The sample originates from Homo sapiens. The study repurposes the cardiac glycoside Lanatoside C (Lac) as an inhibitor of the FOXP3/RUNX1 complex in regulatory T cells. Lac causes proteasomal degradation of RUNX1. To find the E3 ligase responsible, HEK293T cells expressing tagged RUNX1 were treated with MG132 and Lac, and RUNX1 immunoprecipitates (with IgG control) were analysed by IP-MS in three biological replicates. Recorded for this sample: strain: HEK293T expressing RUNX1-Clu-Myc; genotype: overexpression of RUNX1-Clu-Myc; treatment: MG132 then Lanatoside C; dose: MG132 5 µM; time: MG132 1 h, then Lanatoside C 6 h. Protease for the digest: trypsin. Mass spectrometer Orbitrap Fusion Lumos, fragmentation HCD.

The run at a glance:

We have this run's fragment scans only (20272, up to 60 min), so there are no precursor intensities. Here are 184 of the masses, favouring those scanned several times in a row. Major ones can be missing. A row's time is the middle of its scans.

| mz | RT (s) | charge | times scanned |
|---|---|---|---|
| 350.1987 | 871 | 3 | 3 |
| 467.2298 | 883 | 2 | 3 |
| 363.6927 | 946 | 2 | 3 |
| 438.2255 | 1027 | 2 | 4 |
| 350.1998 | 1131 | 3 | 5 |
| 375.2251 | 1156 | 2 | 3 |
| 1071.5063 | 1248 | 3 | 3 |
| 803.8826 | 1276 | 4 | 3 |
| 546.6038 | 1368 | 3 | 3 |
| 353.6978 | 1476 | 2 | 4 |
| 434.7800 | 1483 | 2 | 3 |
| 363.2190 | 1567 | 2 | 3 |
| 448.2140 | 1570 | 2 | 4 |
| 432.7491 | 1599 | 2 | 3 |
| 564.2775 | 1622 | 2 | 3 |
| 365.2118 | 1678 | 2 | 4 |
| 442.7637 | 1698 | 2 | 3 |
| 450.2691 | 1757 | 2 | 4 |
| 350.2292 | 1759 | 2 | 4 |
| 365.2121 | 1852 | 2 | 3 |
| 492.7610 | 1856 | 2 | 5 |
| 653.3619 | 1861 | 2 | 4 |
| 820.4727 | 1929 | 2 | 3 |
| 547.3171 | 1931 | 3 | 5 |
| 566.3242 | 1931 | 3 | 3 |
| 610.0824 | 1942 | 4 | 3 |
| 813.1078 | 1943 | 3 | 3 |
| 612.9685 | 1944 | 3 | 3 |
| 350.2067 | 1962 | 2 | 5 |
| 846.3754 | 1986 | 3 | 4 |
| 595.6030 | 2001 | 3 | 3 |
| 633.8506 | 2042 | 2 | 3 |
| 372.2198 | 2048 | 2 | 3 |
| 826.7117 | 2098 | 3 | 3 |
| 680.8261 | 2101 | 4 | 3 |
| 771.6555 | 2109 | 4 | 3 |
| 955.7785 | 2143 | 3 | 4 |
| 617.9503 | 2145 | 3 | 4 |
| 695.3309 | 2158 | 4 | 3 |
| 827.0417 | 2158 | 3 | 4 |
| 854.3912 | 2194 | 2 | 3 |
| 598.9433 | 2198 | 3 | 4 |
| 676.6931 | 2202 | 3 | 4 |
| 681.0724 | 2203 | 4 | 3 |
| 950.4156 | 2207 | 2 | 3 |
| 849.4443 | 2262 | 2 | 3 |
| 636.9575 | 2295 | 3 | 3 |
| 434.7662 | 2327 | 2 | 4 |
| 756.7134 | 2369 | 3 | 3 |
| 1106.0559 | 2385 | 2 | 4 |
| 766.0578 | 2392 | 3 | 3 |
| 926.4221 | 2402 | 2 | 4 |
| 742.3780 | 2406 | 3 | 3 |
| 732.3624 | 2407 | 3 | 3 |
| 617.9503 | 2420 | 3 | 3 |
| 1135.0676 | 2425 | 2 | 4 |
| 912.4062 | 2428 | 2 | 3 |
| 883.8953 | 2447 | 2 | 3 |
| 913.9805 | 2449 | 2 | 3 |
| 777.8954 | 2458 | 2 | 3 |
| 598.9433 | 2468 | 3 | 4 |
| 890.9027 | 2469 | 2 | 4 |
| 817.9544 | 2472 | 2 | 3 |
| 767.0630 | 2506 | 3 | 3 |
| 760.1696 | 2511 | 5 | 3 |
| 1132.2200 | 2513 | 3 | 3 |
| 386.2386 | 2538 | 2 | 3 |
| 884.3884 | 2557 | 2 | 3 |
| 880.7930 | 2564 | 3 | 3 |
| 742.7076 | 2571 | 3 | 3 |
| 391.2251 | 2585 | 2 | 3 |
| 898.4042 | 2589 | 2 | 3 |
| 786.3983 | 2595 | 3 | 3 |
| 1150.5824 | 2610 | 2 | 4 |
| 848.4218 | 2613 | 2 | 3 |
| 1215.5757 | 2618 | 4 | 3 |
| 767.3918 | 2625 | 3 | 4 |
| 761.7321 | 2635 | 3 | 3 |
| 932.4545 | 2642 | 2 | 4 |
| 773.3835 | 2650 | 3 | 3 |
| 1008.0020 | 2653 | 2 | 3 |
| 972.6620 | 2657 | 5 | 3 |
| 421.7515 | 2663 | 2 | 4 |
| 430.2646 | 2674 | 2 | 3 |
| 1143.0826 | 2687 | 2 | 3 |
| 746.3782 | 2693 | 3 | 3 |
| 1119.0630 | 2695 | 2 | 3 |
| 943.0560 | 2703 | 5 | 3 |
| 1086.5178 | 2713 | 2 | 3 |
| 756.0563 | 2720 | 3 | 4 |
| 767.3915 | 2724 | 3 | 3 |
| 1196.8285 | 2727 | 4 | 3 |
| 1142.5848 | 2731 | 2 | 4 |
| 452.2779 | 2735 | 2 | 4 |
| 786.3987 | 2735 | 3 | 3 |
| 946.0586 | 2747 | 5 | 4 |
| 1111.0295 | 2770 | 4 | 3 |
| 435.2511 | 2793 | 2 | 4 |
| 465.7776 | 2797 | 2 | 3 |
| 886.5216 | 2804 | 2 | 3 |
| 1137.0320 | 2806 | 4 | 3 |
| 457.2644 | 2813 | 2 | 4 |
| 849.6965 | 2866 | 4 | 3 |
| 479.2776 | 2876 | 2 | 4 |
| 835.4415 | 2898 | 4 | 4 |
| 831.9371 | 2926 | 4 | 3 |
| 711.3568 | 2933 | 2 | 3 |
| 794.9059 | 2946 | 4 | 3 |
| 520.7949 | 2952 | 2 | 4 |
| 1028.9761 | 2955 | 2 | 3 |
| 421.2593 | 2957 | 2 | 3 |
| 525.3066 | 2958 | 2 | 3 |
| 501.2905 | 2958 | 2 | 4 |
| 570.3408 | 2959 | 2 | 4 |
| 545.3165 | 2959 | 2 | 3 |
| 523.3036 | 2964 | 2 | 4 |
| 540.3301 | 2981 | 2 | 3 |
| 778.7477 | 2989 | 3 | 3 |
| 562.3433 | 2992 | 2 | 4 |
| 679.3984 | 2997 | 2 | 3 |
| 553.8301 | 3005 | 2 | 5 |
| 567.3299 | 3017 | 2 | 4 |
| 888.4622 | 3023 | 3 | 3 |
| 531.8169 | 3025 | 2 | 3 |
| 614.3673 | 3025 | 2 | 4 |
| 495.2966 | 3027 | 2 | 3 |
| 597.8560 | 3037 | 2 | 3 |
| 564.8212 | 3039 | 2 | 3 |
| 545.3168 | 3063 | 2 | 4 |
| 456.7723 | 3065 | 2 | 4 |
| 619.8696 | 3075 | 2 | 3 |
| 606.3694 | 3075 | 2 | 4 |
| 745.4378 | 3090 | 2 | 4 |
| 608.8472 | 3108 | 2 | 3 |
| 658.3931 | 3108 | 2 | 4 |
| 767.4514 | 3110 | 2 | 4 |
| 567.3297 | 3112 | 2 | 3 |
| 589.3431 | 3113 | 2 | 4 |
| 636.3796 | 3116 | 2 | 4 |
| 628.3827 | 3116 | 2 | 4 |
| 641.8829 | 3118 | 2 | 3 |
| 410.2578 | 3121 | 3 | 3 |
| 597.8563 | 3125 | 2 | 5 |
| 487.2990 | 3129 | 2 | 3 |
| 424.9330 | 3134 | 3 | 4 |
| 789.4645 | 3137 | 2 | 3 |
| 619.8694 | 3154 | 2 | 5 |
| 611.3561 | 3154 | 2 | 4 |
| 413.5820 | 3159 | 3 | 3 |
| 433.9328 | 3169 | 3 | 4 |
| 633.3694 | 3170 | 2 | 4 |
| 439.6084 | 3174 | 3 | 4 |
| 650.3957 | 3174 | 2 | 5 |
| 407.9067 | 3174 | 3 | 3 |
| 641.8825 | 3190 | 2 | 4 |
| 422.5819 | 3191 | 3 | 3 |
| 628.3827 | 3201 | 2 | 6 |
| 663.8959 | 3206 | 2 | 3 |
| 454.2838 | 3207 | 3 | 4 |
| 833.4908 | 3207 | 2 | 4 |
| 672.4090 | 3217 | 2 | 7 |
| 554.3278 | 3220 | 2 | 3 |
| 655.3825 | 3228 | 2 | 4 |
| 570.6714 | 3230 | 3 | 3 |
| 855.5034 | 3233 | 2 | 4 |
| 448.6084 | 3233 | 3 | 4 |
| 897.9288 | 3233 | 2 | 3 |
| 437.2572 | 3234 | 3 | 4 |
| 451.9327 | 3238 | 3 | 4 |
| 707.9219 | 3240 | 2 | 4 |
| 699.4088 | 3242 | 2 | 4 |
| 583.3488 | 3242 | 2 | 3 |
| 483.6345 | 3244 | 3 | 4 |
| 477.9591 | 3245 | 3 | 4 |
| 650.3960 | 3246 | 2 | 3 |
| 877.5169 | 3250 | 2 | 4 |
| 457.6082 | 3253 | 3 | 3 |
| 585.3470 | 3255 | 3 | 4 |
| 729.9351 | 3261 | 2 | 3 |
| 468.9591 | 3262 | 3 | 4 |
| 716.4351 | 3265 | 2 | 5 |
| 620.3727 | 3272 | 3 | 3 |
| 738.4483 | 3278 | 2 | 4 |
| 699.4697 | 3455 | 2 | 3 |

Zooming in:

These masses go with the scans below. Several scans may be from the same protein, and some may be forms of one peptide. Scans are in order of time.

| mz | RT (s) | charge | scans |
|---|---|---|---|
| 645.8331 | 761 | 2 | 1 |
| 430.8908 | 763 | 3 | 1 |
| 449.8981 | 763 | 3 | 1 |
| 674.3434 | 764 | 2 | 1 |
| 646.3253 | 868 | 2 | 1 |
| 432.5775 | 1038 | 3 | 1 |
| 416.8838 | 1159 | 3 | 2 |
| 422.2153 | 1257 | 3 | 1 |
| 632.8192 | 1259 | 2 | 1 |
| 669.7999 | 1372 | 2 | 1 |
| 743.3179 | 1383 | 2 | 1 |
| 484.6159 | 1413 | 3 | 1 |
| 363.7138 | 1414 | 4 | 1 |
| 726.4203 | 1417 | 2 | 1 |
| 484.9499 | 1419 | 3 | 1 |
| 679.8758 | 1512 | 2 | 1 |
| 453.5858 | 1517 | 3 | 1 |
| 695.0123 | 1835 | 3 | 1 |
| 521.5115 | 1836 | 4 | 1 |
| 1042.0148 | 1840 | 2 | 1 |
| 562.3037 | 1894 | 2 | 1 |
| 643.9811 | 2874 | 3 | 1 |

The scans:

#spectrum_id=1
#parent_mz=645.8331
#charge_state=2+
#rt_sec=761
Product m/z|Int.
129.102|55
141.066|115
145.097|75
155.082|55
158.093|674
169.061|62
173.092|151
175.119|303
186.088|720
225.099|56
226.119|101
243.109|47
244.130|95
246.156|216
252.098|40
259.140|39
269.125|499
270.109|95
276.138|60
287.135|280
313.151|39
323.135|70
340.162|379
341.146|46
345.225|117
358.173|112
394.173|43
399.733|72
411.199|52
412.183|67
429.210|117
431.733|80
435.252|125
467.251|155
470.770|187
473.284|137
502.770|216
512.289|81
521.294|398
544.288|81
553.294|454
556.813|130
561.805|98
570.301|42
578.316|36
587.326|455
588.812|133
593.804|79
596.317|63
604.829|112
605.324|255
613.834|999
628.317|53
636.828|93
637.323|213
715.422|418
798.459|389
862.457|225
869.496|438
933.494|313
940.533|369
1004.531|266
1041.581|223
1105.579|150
Identified fragments:
175.12: y1+ +R
246.16: y2+ +A
345.23: y3+ +V
473.28: y4+ +Q
587.33: y5+ +N
715.42: y6+ +K
862.46: y7+ +M[Oxidation]
431.73: y7++
933.49: y8+ +A
467.25: y8++
1004.53: y9+ +A
502.77: y9++
1105.58: y10+ +T
553.29: y10++
588.81: y11++ +A
186.09: b2+ +NA
287.14: b3+ +T
358.17: b4+ +A
429.21: b5+ +A
570.30: y5-NH3+
798.46: y7-CH4SO+
399.73: y7-CH4SO++
869.50: y8-CH4SO+
435.25: y8-CH4SO++
940.53: y9-CH4SO+
470.77: y9-CH4SO++
1041.58: y10-CH4SO+
521.29: y10-CH4SO++
544.29: y10-H2O++
556.81: y11-CH4SO++
169.06: b2-NH3+
269.13: b3-H2O+
270.11: b3-NH3+
340.16: b4-H2O+
341.15: b4-NH3+
411.20: b5-H2O+
412.18: b5-NH3+
158.09: a2+
259.14: a3+
613.83: precursor-CH4SO++
636.83: precursor-H2O++
637.32: precursor-NH3++
145.10: int(AT-CO)
155.08: int(AT-H2O)
173.09: int(AT)
226.12: int(ATA-H2O)
243.11: int(NQ)
244.13: int(ATA)
276.14: int(M[Oxidation]K)
Possible identities: {"NATAAM[Oxidation]KNQVAR": "99%"}

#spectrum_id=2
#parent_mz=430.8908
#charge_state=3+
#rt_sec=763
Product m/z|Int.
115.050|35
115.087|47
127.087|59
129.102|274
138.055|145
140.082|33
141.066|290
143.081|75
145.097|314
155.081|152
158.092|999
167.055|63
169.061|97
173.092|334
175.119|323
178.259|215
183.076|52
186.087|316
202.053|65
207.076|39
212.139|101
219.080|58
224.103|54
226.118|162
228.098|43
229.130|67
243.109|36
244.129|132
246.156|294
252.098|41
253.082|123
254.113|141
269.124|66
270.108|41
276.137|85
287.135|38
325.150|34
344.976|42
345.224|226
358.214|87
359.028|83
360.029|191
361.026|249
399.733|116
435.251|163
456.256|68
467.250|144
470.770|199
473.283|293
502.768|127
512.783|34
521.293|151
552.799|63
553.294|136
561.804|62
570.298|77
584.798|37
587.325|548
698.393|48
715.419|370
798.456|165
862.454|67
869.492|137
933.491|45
The same neutral mass as scan 1, in a different charge state and at about the same time. Shared peaks include that scan's y4+, y5+, y6+, y7+, y8+, y8++, y9++ and y10++.
Identified fragments:
175.12: y1+ +R
246.16: y2+ +A
345.22: y3+ +V
473.28: y4+ +Q
587.33: y5+ +N
715.42: y6+ +K
358.21: y6++
862.45: y7+ +M[Oxidation]
933.49: y8+ +A
467.25: y8++
502.77: y9++ +A
553.29: y10++ +T
186.09: b2+ +NA
287.14: b3+ +T
229.13: y2-NH3+
456.26: y4-NH3+
570.30: y5-NH3+
698.39: y6-NH3+
798.46: y7-CH4SO+
869.49: y8-CH4SO+
435.25: y8-CH4SO++
470.77: y9-CH4SO++
521.29: y10-CH4SO++
169.06: b2-NH3+
269.12: b3-H2O+
270.11: b3-NH3+
158.09: a2+
115.09: int(AA-CO)
143.08: int(AA)
145.10: int(AT-CO)
155.08: int(AT-H2O)
173.09: int(AT)
219.08: int(AM[Oxidation])
226.12: int(ATA-H2O)
243.11: int(NQ)
244.13: int(ATA)
276.14: int(M[Oxidation]K)
Possible identities: {"NATAAM[Oxidation]KNQVAR": "99%"}

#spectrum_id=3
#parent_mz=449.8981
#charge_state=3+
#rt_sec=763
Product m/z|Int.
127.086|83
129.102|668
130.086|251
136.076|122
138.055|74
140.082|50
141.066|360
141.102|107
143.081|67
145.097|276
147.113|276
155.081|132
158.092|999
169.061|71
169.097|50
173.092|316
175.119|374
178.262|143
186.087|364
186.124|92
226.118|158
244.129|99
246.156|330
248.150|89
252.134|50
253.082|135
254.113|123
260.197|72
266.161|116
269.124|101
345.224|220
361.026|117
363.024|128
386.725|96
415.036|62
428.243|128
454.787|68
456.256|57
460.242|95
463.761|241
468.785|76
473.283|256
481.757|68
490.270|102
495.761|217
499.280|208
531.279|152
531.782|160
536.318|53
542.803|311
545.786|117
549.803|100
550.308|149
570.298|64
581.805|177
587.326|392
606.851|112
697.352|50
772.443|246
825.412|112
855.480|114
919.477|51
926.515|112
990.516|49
Compared with scan 1, this peptide measures about 57.02 Da heavier. Recurring here: scan 1's b2+, y1+, y2+, y3+, y4+ and y5+. Shifted by that mass, divided by the ion's charge: scan 1's y6+ to 772.44, y7+ to 919.48, y7++ to 460.24, y8+ to 990.52, y8++ to 495.76.
Identified fragments:
175.12: y1+ +R
246.16: y2+ +A
345.22: y3+ +V
473.28: y4+ +Q
587.33: y5+ +N
772.44: y6+ +K[Carbamidomethyl]
386.73: y6++
919.48: y7+ +M[Oxidation]
460.24: y7++
990.52: y8+ +A
495.76: y8++
531.28: y9++ +A
581.81: y10++ +T
186.09: b2+ +NA
456.26: y4-NH3+
570.30: y5-NH3+
855.48: y7-CH4SO+
428.24: y7-CH4SO++
926.52: y8-CH4SO+
463.76: y8-CH4SO++
499.28: y9-CH4SO++
549.80: y10-CH4SO++
169.06: b2-NH3+
269.12: b3-H2O+
158.09: a2+
226.12: int(ATA-H2O)
244.13: int(ATA)
531.78: y9++ M+1
Possible identities: {"NATAAM[Oxidation]K[Carbamidomethyl]NQVAR": "90%"}

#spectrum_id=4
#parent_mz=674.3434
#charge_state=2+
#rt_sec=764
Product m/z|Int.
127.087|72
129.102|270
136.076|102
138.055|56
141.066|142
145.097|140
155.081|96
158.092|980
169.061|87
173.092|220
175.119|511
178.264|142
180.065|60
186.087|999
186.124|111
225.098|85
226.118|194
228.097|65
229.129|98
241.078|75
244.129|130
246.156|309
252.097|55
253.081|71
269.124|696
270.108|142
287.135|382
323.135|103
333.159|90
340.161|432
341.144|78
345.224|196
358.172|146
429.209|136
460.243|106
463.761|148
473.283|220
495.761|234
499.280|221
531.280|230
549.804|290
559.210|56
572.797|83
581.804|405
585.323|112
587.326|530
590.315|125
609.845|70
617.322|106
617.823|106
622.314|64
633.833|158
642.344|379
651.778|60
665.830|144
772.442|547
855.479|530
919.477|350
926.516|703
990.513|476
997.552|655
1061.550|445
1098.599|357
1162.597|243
The same neutral mass as scan 3, at another charge and at about the same time. The peaks in common include that scan's y5+, y6+, y7+, y7++, y8+, y8++, y9++ and y10++.
Identified fragments:
175.12: y1+ +R
246.16: y2+ +A
345.22: y3+ +V
473.28: y4+ +Q
587.33: y5+ +N
772.44: y6+ +K[Carbamidomethyl]
919.48: y7+ +M[Oxidation]
460.24: y7++
990.51: y8+ +A
495.76: y8++
1061.55: y9+ +A
531.28: y9++
1162.60: y10+ +T
581.80: y10++
617.32: y11++ +A
186.09: b2+ +NA
287.14: b3+ +T
358.17: b4+ +A
429.21: b5+ +A
229.13: y2-NH3+
855.48: y7-CH4SO+
926.52: y8-CH4SO+
463.76: y8-CH4SO++
997.55: y9-CH4SO+
499.28: y9-CH4SO++
1098.60: y10-CH4SO+
549.80: y10-CH4SO++
572.80: y10-H2O++
585.32: y11-CH4SO++
169.06: b2-NH3+
269.12: b3-H2O+
270.11: b3-NH3+
340.16: b4-H2O+
341.14: b4-NH3+
158.09: a2+
642.34: precursor-CH4SO++
665.83: precursor-NH3++
145.10: int(AT-CO)
155.08: int(AT-H2O)
173.09: int(AT)
226.12: int(ATA-H2O)
244.13: int(ATA)
333.16: int(M[Oxidation]K[Carbamidomethyl])
617.82: y11++ M+1
Possible identities: {"NATAAM[Oxidation]K[Carbamidomethyl]NQVAR": "90%"}

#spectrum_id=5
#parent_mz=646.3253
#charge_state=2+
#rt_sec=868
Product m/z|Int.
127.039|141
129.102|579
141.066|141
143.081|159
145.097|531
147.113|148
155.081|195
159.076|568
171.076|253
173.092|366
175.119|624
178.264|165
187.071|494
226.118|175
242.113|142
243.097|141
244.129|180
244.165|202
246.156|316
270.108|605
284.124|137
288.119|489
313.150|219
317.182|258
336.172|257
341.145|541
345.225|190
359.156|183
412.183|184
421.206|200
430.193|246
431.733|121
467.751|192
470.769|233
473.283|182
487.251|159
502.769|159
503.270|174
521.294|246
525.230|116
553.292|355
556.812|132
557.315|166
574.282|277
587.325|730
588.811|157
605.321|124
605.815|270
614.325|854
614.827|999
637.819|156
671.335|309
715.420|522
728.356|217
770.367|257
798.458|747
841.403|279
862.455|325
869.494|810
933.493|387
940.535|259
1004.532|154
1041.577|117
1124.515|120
Relative to scan 1, this peptide measures about 0.98 Da heavier. Recurring here: scan 1's y6+, y7+, y7++, y8+, y9+, y9++, y10++ and y11++. Shifted by that mass: scan 1's b2+ to 187.07, b3+ to 288.12, b4+ to 359.16, b5+ to 430.19.
Identified fragments:
175.12: y1+ +R
246.16: y2+ +A
345.23: y3+ +V
473.28: y4+ +Q
587.33: y5+ +N
715.42: y6+ +K
862.46: y7+ +M[Oxidation]
431.73: y7++
933.49: y8+ +A
1004.53: y9+ +A
502.77: y9++
553.29: y10++ +T
588.81: y11++ +A
187.07: b2+ +N[Deamidated]A
288.12: b3+ +T
359.16: b4+ +A
430.19: b5+ +A
798.46: y7-CH4SO+
869.49: y8-CH4SO+
940.54: y9-CH4SO+
470.77: y9-CH4SO++
1041.58: y10-CH4SO+
521.29: y10-CH4SO++
556.81: y11-CH4SO++
270.11: b3-H2O+
341.15: b4-H2O+
412.18: b5-H2O+
159.08: a2+
614.33: precursor-CH4SO++
226.12: int(ATA-H2O)
244.13: int(ATA)
503.27: y9++ M+1
557.32: y11-CH4SO++ M+1
614.83: precursor-CH4SO++ M+1
Possible identities: {"N[Deamidated]ATAAM[Oxidation]KNQVAR": "99%"}

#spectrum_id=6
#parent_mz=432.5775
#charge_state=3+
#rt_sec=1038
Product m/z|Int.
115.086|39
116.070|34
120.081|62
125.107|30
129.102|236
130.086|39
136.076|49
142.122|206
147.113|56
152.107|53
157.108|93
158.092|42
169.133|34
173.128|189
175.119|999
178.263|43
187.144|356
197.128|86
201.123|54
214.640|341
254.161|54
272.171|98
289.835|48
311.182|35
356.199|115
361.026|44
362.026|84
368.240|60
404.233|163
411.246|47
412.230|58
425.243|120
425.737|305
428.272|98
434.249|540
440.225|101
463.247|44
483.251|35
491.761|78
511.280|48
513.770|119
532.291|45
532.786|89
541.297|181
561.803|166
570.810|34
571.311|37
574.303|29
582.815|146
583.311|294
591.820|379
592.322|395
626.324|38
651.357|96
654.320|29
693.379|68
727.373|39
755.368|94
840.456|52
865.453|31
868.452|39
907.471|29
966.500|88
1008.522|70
Identified fragments:
175.12: y1+ +R
428.27: y3+ +PR
214.64: y3++
434.25: y7++
491.76: y8++ +D
541.30: y9++ +V
591.82: y10++ +T
583.31: b6+
868.45: b8+ +RE
483.25: b9++ +P
157.11: y1-H2O+
158.09: y1-NH3+
411.25: y3-NH3+
425.24: y7-H2O++
425.74: y7-NH3++
532.29: y9-H2O++
532.79: y9-NH3++
582.82: y10-H2O++
197.13: b2-H2O+
187.14: a2+
840.46: a8+
173.13: int(TV-CO)
201.12: int(TV)
254.16: int(PR)
311.18: int(GPR)
440.23: int(GPRE)
592.32: y10++ M+1
Possible identities: {"ITVDGPREPRR": "99%"}

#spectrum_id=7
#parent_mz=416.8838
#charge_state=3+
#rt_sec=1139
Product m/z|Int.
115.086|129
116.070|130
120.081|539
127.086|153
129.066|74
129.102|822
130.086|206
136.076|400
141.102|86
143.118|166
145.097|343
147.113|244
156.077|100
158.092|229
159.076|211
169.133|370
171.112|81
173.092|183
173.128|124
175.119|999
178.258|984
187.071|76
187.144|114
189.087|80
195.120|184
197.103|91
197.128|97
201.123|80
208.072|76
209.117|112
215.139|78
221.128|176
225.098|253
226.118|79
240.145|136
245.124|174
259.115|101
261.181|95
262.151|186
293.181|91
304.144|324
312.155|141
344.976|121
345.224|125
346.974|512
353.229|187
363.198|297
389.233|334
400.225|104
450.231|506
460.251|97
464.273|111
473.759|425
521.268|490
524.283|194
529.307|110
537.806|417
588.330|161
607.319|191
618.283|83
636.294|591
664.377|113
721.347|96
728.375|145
Identified fragments:
175.12: y1+ +R
262.15: y2+ +S
363.20: y3+ +T
450.23: y4+ +S
521.27: y5+ +A
636.29: y6+ +D
304.14: b2+ +M[Oxidation]R
209.12: b3++ +I
728.38: b6+ +PVD
158.09: y1-NH3+
245.12: y2-NH3+
618.28: y6-H2O+
240.15: b2-CH4SO+
353.23: b3-CH4SO+
664.38: b6-CH4SO+
389.23: a3+
312.16: int(PVD)
Possible identities: {"M[Oxidation]RIPVDASTSR": "99%"}

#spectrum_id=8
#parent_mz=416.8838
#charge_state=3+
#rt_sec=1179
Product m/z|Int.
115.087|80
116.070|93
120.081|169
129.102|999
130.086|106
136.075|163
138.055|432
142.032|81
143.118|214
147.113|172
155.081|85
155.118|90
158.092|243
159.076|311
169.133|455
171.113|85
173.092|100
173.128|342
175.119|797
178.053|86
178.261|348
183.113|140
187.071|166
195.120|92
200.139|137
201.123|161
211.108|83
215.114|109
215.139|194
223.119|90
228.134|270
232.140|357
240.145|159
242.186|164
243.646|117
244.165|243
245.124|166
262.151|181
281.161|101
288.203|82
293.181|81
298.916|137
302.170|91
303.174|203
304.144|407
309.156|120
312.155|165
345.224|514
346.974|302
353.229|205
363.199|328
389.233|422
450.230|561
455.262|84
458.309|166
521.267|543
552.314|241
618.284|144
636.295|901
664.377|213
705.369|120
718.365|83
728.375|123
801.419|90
The same precursor as scan 7. Shared peaks include that scan's b2+, b6+, y1+, y2+, y3+, y4+, y5+ and y6+.
Identified fragments:
175.12: y1+ +R
262.15: y2+ +S
363.20: y3+ +T
450.23: y4+ +S
521.27: y5+ +A
636.30: y6+ +D
304.14: b2+ +M[Oxidation]R
728.38: b6+
158.09: y1-NH3+
245.12: y2-NH3+
618.28: y6-H2O+
240.15: b2-CH4SO+
353.23: b3-CH4SO+
664.38: b6-CH4SO+
389.23: a3+
312.16: int(PVD)
Possible identities: {"M[Oxidation]RIPVDASTSR": "99%"}

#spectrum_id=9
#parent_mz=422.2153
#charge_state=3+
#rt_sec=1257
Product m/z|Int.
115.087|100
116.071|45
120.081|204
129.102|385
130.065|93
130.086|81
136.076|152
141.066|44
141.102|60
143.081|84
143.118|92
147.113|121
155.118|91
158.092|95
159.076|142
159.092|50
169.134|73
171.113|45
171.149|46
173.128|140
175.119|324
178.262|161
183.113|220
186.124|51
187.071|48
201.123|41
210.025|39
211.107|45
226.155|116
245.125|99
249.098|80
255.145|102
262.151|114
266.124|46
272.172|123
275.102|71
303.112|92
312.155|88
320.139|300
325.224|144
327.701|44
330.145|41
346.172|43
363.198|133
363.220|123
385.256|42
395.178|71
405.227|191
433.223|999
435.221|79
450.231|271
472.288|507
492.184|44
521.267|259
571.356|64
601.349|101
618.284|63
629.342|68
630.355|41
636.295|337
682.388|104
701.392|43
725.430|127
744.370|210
Compared with scan 7, the neutral mass is about 15.99 Da heavier. Shared peaks include that scan's y1+, y2+, y3+, y4+, y5+ and y6+. Moved by the same mass: that scan's b2+ to 320.14, b6+ to 744.37.
Identified fragments:
175.12: y1+ +R
262.15: y2+ +S
363.20: y3+ +T
450.23: y4+ +S
521.27: y5+ +A
636.30: y6+ +D
320.14: b2+ +M[Dioxidation]R
433.22: b3+ +I
629.34: b5+ +PV
744.37: b6+ +D
158.09: y1-NH3+
245.13: y2-NH3+
346.17: y3-NH3+
618.28: y6-H2O+
303.11: b2-NH3+
405.23: a3+
601.35: a5+
141.07: int(AS-H2O)
159.08: int(AS)
187.07: int(DA)
312.16: int(PVD)
Possible identities: {"M[Dioxidation]RIPVDASTSR": "85%", "something else": "15%"}

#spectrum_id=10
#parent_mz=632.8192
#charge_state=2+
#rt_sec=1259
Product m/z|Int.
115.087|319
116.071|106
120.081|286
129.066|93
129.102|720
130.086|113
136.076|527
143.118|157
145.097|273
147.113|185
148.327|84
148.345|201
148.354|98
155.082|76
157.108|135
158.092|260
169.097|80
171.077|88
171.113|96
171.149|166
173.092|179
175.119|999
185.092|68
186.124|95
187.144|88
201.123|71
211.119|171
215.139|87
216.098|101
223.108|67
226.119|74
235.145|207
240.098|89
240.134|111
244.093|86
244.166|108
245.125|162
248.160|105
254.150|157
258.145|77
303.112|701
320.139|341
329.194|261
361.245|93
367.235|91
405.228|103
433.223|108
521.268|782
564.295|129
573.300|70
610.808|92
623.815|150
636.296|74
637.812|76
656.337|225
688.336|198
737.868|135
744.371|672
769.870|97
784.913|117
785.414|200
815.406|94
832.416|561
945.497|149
The same neutral mass as scan 9, at another charge and at about the same time. The peaks in common include scan 9's b2+, b3+, b6+, y1+, y5+ and y6+.
Identified fragments:
175.12: y1+ +R
521.27: y5+
636.30: y6+ +D
832.42: y8+ +PV
945.50: y9+ +I
320.14: b2+ +M[Dioxidation]R
433.22: b3+ +I
744.37: b6+ +PVD
815.41: b7+ +A
157.11: y1-H2O+
158.09: y1-NH3+
245.13: y2-NH3+
303.11: b2-NH3+
405.23: a3+
623.82: precursor-H2O++
Possible identities: {"M[Dioxidation]RIPVDASTSR": "90%"}

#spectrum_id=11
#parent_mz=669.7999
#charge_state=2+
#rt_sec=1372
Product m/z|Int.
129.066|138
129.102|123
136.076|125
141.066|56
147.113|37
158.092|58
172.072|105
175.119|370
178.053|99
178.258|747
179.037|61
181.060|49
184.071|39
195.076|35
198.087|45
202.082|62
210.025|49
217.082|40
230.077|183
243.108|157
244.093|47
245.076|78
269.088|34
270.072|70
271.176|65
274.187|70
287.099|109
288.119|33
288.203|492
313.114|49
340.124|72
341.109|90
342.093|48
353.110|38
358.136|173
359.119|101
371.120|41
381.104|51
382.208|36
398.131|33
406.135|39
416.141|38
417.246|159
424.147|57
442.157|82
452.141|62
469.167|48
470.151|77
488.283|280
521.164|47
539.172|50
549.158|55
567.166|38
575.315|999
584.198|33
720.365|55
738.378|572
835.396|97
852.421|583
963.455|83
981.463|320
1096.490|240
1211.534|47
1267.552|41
Identified fragments:
175.12: y1+ +R
288.20: y2+ +L
417.25: y3+ +E
488.28: y4+ +A
575.32: y5+ +S
738.38: y6+ +Y
852.42: y7+ +N
981.46: y8+ +E
1096.49: y9+ +D
1267.55: y11+ +GN
129.07: b2+ +AG
243.11: b3+ +N
358.14: b4+ +D
158.09: y1-NH3+
271.18: y2-NH3+
720.37: y6-H2O+
835.40: y7-NH3+
963.46: y8-H2O+
340.12: b4-H2O+
341.11: b4-NH3+
469.17: b5-H2O+
470.15: b5-NH3+
584.20: b6-NH3+
172.07: int(GN)
202.08: int(ND-CO)
217.08: int(DE-CO)
230.08: int(ND)
244.09: int(EN)
245.08: int(DE)
287.10: int(GND)
288.12: int(SAE)
359.12: int(NDE)
416.14: int(GNDE)
136.08: Imm-Y
Possible identities: {"AGNDENYSAELR": "99%"}

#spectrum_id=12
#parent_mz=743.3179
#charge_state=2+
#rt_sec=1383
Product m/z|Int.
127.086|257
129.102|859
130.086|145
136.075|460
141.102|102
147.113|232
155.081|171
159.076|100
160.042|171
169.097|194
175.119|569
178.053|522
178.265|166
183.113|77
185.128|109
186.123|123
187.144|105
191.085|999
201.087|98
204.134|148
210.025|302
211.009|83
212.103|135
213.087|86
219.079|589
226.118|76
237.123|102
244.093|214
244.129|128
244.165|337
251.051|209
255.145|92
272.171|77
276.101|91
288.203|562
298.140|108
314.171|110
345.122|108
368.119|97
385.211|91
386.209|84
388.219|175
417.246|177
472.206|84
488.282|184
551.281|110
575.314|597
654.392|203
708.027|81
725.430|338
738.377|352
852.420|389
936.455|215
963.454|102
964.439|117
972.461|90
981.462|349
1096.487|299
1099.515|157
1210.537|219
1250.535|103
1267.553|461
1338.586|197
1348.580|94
Compared with scan 11, this peptide measures about 147.04 Da heavier. The peaks in common include scan 11's y3+, y4+, y5+, y6+, y7+, y8+, y9+ and y11+. Moved by the same mass: scan 11's b2+ to 276.10 (b3+ here).
Identified fragments:
175.12: y1+ +R
288.20: y2+ +L
417.25: y3+ +E
488.28: y4+ +A
575.31: y5+ +S
738.38: y6+ +Y
852.42: y7+ +N
981.46: y8+ +E
1096.49: y9+ +D
1210.54: y10+ +N
1267.55: y11+ +G
1338.59: y12+ +A
219.08: b2+ +M[Oxidation]A
276.10: b3+ +G
963.45: y8-H2O+
964.44: y8-NH3+
1250.54: y11-NH3+
155.08: b2-CH4SO+
212.10: b3-CH4SO+
191.09: a2+
159.08: int(SA)
201.09: int(AE)
244.09: int(EN)
314.17: int(AEL)
136.08: Imm-Y
Possible identities: {"M[Oxidation]AGNDENYSAELR": "99%"}

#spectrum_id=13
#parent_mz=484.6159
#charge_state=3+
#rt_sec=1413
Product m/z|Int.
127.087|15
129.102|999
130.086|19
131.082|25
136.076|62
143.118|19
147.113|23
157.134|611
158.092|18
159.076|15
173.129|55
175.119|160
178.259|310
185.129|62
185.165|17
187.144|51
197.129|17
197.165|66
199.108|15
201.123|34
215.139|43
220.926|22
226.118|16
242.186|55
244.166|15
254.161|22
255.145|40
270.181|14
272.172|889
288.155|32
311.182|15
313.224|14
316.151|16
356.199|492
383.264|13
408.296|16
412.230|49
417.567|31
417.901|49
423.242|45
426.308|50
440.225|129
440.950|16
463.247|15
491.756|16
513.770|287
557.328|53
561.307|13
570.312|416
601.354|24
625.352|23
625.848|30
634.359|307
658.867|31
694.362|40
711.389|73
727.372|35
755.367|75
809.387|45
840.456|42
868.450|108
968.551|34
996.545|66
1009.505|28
Identified fragments:
175.12: y1+ +R
272.17: y2+ +P
711.39: y6+
356.20: y6++
463.25: y8++ +VD
513.77: y9++ +T
570.31: y10++ +I
634.36: y11++ +K
423.24: y11+++
185.13: b2+ +AI
313.22: b3+ +K
426.31: b4+ +I
158.09: y1-NH3+
254.16: y2-H2O+
255.15: y2-NH3+
694.36: y6-NH3+
809.39: y7-NH3+
1009.51: y9-NH3+
561.31: y10-H2O++
625.35: y11-H2O++
625.85: y11-NH3++
408.30: b4-H2O+
157.13: a2+
173.13: int(TV-CO)
187.14: int(IT-CO)
197.13: int(IT-H2O)
201.12: int(TV)
215.14: int(IT)
242.19: int(IK)
311.18: int(GPR)
316.15: int(TVD)
440.23: int(GPRE)
Possible identities: {"AIKITVDGPREPR": "99%"}

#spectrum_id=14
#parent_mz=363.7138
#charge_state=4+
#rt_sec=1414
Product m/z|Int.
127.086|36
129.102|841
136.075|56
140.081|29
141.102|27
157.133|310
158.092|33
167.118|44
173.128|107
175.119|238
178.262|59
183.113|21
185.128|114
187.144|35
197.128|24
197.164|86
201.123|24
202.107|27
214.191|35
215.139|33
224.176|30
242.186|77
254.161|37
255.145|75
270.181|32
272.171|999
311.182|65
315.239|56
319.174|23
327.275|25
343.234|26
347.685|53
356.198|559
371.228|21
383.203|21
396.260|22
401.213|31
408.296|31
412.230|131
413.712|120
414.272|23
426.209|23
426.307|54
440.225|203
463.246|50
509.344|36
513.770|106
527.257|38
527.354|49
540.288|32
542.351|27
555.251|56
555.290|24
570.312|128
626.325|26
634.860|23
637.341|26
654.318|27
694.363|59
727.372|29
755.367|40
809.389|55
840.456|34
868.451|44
The same neutral mass as scan 13, in a different charge state and at about the same time. The peaks in common include that scan's b2+, b4+, y1+, y2+, y6++, y8++, y9++ and y10++.
Identified fragments:
175.12: y1+ +R
272.17: y2+ +P
401.21: y3+ +E
356.20: y6++ +GPR
413.71: y7++ +D
463.25: y8++ +V
513.77: y9++ +T
570.31: y10++ +I
185.13: b2+ +AI
426.31: b4+ +KI
527.35: b5+ +T
371.23: b7++ +VD
158.09: y1-NH3+
254.16: y2-H2O+
255.15: y2-NH3+
383.20: y3-H2O+
540.29: y4-NH3+
637.34: y5-NH3+
319.17: y5-NH3++
694.36: y6-NH3+
347.69: y6-NH3++
809.39: y7-NH3+
167.12: b2-H2O+
408.30: b4-H2O+
509.34: b5-H2O+
157.13: a2+
173.13: int(TV-CO)
183.11: int(TV-H2O)
187.14: int(IT-CO)
197.13: int(IT-H2O)
201.12: int(TV)
214.19: int(IK-CO)
215.14: int(IT)
242.19: int(IK)
311.18: int(GPR)
343.23: int(KIT)
426.21: int(DGPR)
440.23: int(GPRE)
Possible identities: {"AIKITVDGPREPR": "99%"}

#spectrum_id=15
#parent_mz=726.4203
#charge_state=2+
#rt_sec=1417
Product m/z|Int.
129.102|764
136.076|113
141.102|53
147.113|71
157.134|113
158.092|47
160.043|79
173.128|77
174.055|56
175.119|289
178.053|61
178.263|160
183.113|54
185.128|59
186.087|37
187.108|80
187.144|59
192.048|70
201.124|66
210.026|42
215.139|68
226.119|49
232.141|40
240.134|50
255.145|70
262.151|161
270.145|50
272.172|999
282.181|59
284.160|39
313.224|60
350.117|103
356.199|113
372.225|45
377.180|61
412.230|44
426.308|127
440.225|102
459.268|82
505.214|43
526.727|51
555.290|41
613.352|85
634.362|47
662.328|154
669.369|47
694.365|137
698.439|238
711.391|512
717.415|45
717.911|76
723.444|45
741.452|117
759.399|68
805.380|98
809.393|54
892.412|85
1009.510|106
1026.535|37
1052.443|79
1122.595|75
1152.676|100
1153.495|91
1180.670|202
The same neutral mass as scan 14, at another charge and at about the same time. The peaks in common include that scan's b2+, b4+, y1+, y2+ and y6++.
Identified fragments:
175.12: y1+ +R
272.17: y2+ +P
711.39: y6+
356.20: y6++
1026.54: y9+ +TVD
634.36: y11++ +KI
185.13: b2+ +AI
313.22: b3+ +K
426.31: b4+ +I
741.45: b7+ +TVD
1180.67: b11+
158.09: y1-NH3+
255.15: y2-NH3+
694.37: y6-NH3+
809.39: y7-NH3+
1009.51: y9-NH3+
1122.60: y10-NH3+
723.44: b7-H2O+
157.13: a2+
1152.68: a11+
717.42: precursor-H2O++
717.91: precursor-NH3++
173.13: int(TV-CO)
183.11: int(TV-H2O)
187.14: int(IT-CO)
201.12: int(TV)
215.14: int(IT)
440.23: int(GPRE)
Possible identities: {"AIKITVDGPREPR": "99%"}

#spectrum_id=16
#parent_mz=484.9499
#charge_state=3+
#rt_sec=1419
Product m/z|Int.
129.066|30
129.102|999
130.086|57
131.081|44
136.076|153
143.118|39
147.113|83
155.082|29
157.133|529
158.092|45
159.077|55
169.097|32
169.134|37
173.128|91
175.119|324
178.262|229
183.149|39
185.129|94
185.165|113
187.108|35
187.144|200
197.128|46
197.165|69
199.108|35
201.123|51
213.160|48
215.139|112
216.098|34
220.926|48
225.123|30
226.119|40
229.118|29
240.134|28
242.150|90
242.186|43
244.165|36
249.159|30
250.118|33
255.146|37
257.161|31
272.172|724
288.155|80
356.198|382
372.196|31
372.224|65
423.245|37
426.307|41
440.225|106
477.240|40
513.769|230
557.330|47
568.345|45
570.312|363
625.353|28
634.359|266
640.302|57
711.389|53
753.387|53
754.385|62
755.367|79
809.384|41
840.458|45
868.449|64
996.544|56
Identified fragments:
175.12: y1+ +R
272.17: y2+ +P
711.39: y6+
356.20: y6++
513.77: y9++ +TVD
570.31: y10++ +I
634.36: y11++ +K
423.25: y11+++
185.13: b2+ +AI
426.31: b4+ +KI
158.09: y1-NH3+
255.15: y2-NH3+
809.38: y7-NH3+
625.35: y11-H2O++
157.13: a2+
155.08: int(GP)
173.13: int(TV-CO)
187.14: int(IT-CO)
197.13: int(IT-H2O)
201.12: int(TV)
215.14: int(IT)
242.19: int(IK)
440.23: int(GPRE)
Possible identities: {"AIKITVDGPREPR picked at isotope +1": "99%"}

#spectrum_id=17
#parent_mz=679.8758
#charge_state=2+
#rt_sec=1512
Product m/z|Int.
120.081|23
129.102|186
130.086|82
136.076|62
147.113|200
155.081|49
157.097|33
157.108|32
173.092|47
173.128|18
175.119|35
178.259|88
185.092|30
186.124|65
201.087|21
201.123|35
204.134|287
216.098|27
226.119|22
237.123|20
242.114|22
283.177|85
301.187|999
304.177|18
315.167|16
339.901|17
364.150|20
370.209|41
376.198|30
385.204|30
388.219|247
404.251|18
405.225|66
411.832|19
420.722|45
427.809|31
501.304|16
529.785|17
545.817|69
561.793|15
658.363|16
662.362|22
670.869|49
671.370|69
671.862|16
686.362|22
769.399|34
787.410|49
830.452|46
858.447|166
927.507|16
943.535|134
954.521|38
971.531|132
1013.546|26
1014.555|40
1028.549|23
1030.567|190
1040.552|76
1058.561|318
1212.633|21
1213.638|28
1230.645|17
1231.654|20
Identified fragments:
147.11: y1+ +K
204.13: y2+ +G
301.19: y3+ +P
388.22: y4+ +S
501.30: y5+ +L
954.52: y10+
304.18: b2+ +RF
405.23: b3+ +T
686.36: b6+ +PPS
787.41: b7+ +T
858.45: b8+ +A
971.53: b9+ +L
1058.56: b10+ +S
529.79: b10++
1212.63: b12+ +PG
129.10: y1-H2O+
130.09: y1-NH3+
186.12: y2-H2O+
283.18: y3-H2O+
370.21: y4-H2O+
769.40: b7-H2O+
385.20: b7-H2O++
420.72: b8-H2O++
1040.55: b10-H2O+
658.36: a6+
830.45: a8+
943.54: a9+
1030.57: a10+
670.87: precursor-H2O++
155.08: int(PG)
157.10: int(PS-CO)
173.09: int(TA)
173.13: int(LS-CO)
185.09: int(PS)
201.12: int(LS)
242.11: int(SPG)
120.08: Imm-F
671.37: precursor-H2O++ M+1
1213.64: b12+ M+1
Possible identities: {"RFTPPSTALSPGK": "99%"}

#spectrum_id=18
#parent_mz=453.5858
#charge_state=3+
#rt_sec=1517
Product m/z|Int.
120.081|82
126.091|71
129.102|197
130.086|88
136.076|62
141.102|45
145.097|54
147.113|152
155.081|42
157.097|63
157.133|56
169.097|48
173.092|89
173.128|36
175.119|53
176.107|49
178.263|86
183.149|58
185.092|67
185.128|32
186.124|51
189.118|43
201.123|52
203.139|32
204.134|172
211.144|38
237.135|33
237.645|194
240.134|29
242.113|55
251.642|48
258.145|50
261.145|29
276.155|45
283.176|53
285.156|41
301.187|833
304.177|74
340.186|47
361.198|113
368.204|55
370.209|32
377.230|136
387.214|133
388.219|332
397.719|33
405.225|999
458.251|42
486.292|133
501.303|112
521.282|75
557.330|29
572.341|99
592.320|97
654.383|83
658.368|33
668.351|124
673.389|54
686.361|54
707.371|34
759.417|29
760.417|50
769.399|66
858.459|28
The same neutral mass as scan 17, in a different charge state and at about the same time. Recurring here: scan 17's b2+, b3+, b6+, y1+, y2+, y3+, y4+ and y5+.
Identified fragments:
147.11: y1+ +K
204.13: y2+ +G
301.19: y3+ +P
388.22: y4+ +S
501.30: y5+ +L
572.34: y6+ +A
673.39: y7+ +T
760.42: y8+ +S
304.18: b2+ +RF
405.23: b3+ +T
251.64: b4++ +P
686.36: b6+ +PS
129.10: y1-H2O+
130.09: y1-NH3+
186.12: y2-H2O+
283.18: y3-H2O+
370.21: y4-H2O+
387.21: b3-H2O+
668.35: b6-H2O+
769.40: b7-H2O+
377.23: a3+
658.37: a6+
145.10: int(TA-CO)
155.08: int(PG)
157.10: int(PS-CO)
157.13: int(AL-CO)
173.09: int(TA)
173.13: int(LS-CO)
185.09: int(PS)
185.13: int(AL)
201.12: int(LS)
242.11: int(SPG)
120.08: Imm-F
Possible identities: {"RFTPPSTALSPGK": "99%"}

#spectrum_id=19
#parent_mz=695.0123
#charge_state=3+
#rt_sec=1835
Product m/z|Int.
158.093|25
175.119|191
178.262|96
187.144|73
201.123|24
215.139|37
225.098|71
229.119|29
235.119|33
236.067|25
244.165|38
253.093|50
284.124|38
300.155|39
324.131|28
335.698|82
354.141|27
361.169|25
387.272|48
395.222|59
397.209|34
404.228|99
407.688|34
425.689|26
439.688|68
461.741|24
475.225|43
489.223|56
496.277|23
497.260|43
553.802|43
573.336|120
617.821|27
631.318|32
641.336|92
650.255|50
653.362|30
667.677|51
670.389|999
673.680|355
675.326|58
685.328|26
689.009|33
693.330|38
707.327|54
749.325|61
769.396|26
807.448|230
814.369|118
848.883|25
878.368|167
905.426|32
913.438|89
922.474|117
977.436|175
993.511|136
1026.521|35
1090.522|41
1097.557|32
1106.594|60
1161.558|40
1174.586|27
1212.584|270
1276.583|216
Identified fragments:
175.12: y1+ +R
387.27: y3+ +LV
573.34: y5+ +GE
670.39: y6+ +P
335.70: y6++
807.45: y7+ +H
404.23: y7++
922.47: y8+ +D
461.74: y8++
993.51: y9+ +A
497.26: y9++
1106.59: y10+ +L
553.80: y10++
650.26: b6+
749.33: b7+ +V
878.37: b8+ +E
439.69: b8++
977.44: b9+ +V
489.22: b9++
1090.52: b10+ +L
1161.56: b11+ +A
1276.58: b12+ +D
707.33: b13++ +H
848.88: b16++ +PGE
905.43: b17++ +L
158.09: y1-NH3+
653.36: y6-NH3+
395.22: y7-H2O++
685.33: b7-CH4SO+
814.37: b8-CH4SO+
913.44: b9-CH4SO+
1026.52: b10-CH4SO+
1097.56: b11-CH4SO+
1212.58: b12-CH4SO+
673.68: precursor-CH4SO+++
689.01: precursor-H2O+++
201.12: int(VE-CO)
225.10: int(DH-CO)
229.12: int(VE)
235.12: int(HP)
253.09: int(DH)
284.12: int(PGE)
300.16: int(LAD)
324.13: int(ADH)
397.21: int(PGEL)
475.23: int(M[Oxidation]VEV)
496.28: int(PGELV)
Possible identities: {"SGDRSM[Oxidation]VEVLADHPGELVR": "99%"}

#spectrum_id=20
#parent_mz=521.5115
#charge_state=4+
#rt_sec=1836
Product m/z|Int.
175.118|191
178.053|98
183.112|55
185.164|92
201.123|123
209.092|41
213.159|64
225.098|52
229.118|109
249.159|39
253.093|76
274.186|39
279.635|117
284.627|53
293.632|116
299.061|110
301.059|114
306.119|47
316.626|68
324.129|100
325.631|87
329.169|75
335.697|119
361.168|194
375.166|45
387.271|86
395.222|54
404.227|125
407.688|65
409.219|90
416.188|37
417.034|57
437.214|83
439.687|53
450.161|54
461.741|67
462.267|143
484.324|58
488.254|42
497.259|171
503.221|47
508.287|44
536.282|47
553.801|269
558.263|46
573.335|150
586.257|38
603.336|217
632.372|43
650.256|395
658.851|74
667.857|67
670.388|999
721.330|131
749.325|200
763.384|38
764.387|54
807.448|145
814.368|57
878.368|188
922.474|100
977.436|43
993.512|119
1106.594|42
The same neutral mass as scan 19, in a different charge state and at about the same time. The peaks in common include that scan's y7+, y7++, y8+, y8++, y9+, y9++, y10+ and y10++.
Identified fragments:
175.12: y1+ +R
274.19: y2+ +V
387.27: y3+ +L
573.34: y5+ +GE
670.39: y6+ +P
335.70: y6++
807.45: y7+ +H
404.23: y7++
922.47: y8+ +D
461.74: y8++
993.51: y9+ +A
497.26: y9++
1106.59: y10+ +L
553.80: y10++
603.34: y11++ +V
667.86: y12++ +E
416.19: b4+
503.22: b5+ +S
650.26: b6+ +M[Oxidation]
325.63: b6++
749.33: b7+ +V
375.17: b7++
878.37: b8+ +E
439.69: b8++
977.44: b9+ +V
395.22: y7-H2O++
488.25: y9-H2O++
658.85: y12-H2O++
586.26: b6-CH4SO+
316.63: b6-H2O++
814.37: b8-CH4SO+
721.33: a7+
185.16: int(VL-CO)
201.12: int(VE-CO)
213.16: int(VL)
225.10: int(DH-CO)
229.12: int(VE)
253.09: int(DH)
324.13: int(ADH)
437.21: int(LADH)
Possible identities: {"SGDRSM[Oxidation]VEVLADHPGELVR": "99%"}

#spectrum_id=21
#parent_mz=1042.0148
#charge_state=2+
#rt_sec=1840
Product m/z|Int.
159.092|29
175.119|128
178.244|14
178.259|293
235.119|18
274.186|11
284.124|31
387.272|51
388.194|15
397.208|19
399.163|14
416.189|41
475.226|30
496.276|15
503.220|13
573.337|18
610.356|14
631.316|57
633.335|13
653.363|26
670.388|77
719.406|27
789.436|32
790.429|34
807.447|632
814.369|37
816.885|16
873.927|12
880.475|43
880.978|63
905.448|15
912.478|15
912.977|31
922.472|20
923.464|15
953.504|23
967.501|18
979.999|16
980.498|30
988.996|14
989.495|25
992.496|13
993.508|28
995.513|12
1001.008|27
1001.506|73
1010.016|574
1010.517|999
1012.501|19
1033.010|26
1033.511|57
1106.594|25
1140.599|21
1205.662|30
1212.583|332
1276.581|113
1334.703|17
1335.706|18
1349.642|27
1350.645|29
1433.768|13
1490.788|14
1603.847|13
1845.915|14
Same neutral mass as scan 19, at another charge and at about the same time. Shared peaks include that scan's y1+, y3+, y5+, y6+, y7+, y8+, y9+ and y10+.
Identified fragments:
175.12: y1+ +R
274.19: y2+ +V
387.27: y3+ +L
573.34: y5+ +GE
670.39: y6+ +P
807.45: y7+ +H
922.47: y8+ +D
993.51: y9+ +A
1106.59: y10+ +L
1205.66: y11+ +V
1334.70: y12+ +E
1433.77: y13+ +V
912.48: y16++ +RSM[Oxidation]
416.19: b4+
503.22: b5+ +S
1276.58: b12+
653.36: y6-NH3+
789.44: y7-H2O+
905.45: y8-NH3+
1603.85: y15-CH4SO+
880.48: y16-CH4SO++
989.50: y18-H2O++
399.16: b4-NH3+
814.37: b8-CH4SO+
1212.58: b12-CH4SO+
1349.64: b13-CH4SO+
388.19: a4+
475.23: a5+
1010.02: precursor-CH4SO++
1033.01: precursor-H2O++
1033.51: precursor-NH3++
284.12: int(PGE)
397.21: int(PGEL)
496.28: int(PGELV)
880.98: y16-CH4SO++ M+1
912.98: y16++ M+1
1010.52: precursor-CH4SO++ M+1
1335.71: y12+ M+1
1350.65: b13-CH4SO+ M+1
Possible identities: {"SGDRSM[Oxidation]VEVLADHPGELVR": "99%"}

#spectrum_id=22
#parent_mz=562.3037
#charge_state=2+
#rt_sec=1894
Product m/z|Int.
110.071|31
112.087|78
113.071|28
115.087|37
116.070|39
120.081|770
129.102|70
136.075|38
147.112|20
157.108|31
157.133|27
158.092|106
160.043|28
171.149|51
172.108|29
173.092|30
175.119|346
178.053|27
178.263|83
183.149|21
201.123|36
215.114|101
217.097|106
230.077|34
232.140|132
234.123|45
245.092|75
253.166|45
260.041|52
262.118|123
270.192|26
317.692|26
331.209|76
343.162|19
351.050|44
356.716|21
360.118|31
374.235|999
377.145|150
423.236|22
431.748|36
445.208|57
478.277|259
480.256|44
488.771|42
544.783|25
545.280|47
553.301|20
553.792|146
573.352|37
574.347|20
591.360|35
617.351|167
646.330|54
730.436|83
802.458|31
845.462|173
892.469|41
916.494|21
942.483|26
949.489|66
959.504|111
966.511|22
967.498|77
Identified fragments:
175.12: y1+ +R
232.14: y2+ +G
331.21: y3+ +V
478.28: y4+ +F
317.69: y5++ +R
374.24: y6++ +L
431.75: y7++ +D
488.77: y8++ +N
262.12: b2+ +FN
377.15: b3+ +D
646.33: b5+ +LR
892.47: b7+ +FV
949.49: b8+ +G
157.11: y1-H2O+
158.09: y1-NH3+
215.11: y2-NH3+
617.35: y5-NH3+
730.44: y6-NH3+
845.46: y7-NH3+
423.24: y7-NH3++
959.50: y8-NH3+
480.26: y8-NH3++
245.09: b2-NH3+
360.12: b3-NH3+
234.12: a2+
553.30: precursor-H2O++
553.79: precursor-NH3++
230.08: int(ND)
270.19: int(LR)
343.16: int(NDL)
112.09: Imm-R-NH3
120.08: Imm-F
Possible identities: {"FNDLRFVGR": "99%"}

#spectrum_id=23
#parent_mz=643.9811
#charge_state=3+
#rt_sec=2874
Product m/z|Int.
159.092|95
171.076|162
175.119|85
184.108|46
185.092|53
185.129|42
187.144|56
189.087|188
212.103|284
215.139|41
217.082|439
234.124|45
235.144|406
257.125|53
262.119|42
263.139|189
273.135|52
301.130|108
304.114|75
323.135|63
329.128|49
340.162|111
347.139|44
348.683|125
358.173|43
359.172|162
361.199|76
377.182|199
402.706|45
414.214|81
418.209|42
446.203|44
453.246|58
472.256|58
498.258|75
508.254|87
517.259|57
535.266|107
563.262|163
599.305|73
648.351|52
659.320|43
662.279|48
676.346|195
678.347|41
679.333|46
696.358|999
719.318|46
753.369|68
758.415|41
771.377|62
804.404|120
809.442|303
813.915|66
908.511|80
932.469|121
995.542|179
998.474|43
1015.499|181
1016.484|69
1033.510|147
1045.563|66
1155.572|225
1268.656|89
Identified fragments:
175.12: y1+ +R
361.20: y2+ +W
498.26: y3+ +H
599.31: y4+ +T
696.36: y5+ +P
348.68: y5++
809.44: y6+ +L
908.51: y7+ +V
995.54: y8+ +S
1155.57: y9+ +C[Carbamidomethyl]
1268.66: y10+ +L
813.92: y13++ +PNF
217.08: b2+ +TD
304.11: b3+ +S
662.28: b6+ +PNF
678.35: y5-H2O+
679.33: y5-NH3+
189.09: a2+
184.11: int(PN-CO)
185.09: int(SP)
212.10: int(PN)
234.12: int(NF-CO)
262.12: int(NF)
329.13: int(C[Carbamidomethyl]SV-H2O)
347.14: int(C[Carbamidomethyl]SV)
359.17: int(PNF)
446.20: int(SPNF)
472.26: int(PNFL)
719.32: int(PNFLC[Carbamidomethyl]S)
159.09: Imm-W
Possible identities: {"TDSPNFLC[Carbamidomethyl]SVLPTHWR": "99%"}

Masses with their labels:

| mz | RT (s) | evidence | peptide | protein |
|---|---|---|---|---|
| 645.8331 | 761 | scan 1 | NATAAM[Oxidation]KNQVAR | RUNX1 |
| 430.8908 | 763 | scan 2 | NATAAM[Oxidation]KNQVAR | RUNX1 |
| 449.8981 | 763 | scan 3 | NATAAM[Oxidation]K[Carbamidomethyl]NQVAR | RUNX1 |
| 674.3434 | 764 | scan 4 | NATAAM[Oxidation]K[Carbamidomethyl]NQVAR | RUNX1 |
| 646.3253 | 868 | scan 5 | N[Deamidated]ATAAM[Oxidation]KNQVAR | RUNX1 |
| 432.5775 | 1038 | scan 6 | ITVDGPREPRR | RUNX1 |
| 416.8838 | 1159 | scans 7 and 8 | M[Oxidation]RIPVDASTSR | RUNX1 |
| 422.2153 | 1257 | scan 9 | M[Dioxidation]RIPVDASTSR | RUNX1 |
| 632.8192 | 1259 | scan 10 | M[Dioxidation]RIPVDASTSR | RUNX1 |
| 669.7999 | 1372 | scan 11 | AGNDENYSAELR | RUNX1 (or a close relative) |
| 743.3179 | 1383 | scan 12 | M[Oxidation]AGNDENYSAELR | RUNX1 (or a close relative) |
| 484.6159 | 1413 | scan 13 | AIKITVDGPREPR | RUNX1 |
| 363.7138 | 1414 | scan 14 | AIKITVDGPREPR | RUNX1 |
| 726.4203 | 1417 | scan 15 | AIKITVDGPREPR | RUNX1 |
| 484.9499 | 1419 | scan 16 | AIKITVDGPREPR picked at isotope +1 | RUNX1 |
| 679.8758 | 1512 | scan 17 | RFTPPSTALSPGK | RUNX1 |
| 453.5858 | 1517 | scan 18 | RFTPPSTALSPGK | RUNX1 |
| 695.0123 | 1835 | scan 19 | SGDRSM[Oxidation]VEVLADHPGELVR | RUNX1 |
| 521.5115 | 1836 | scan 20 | SGDRSM[Oxidation]VEVLADHPGELVR | RUNX1 |
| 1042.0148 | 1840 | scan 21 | SGDRSM[Oxidation]VEVLADHPGELVR | RUNX1 |
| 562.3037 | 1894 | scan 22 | FNDLRFVGR | RUNX1 (or a close relative) |
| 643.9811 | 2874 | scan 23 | TDSPNFLC[Carbamidomethyl]SVLPTHWR | RUNX1 |

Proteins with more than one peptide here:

- Scans 1, 2, 3, 4, 5, 6, 7, 8, 9, 10, 11, 12, 13, 14, 15, 16, 17, 18, 19, 20, 21, 22 and 23: 10 peptides of Runt-related transcription factor 1 (RUNX1, Q01196). These scans cover residues 1-24, 46-80, 106-139 and 165-178 of its 453 residues. 3 of the peptides could also come from a close relative.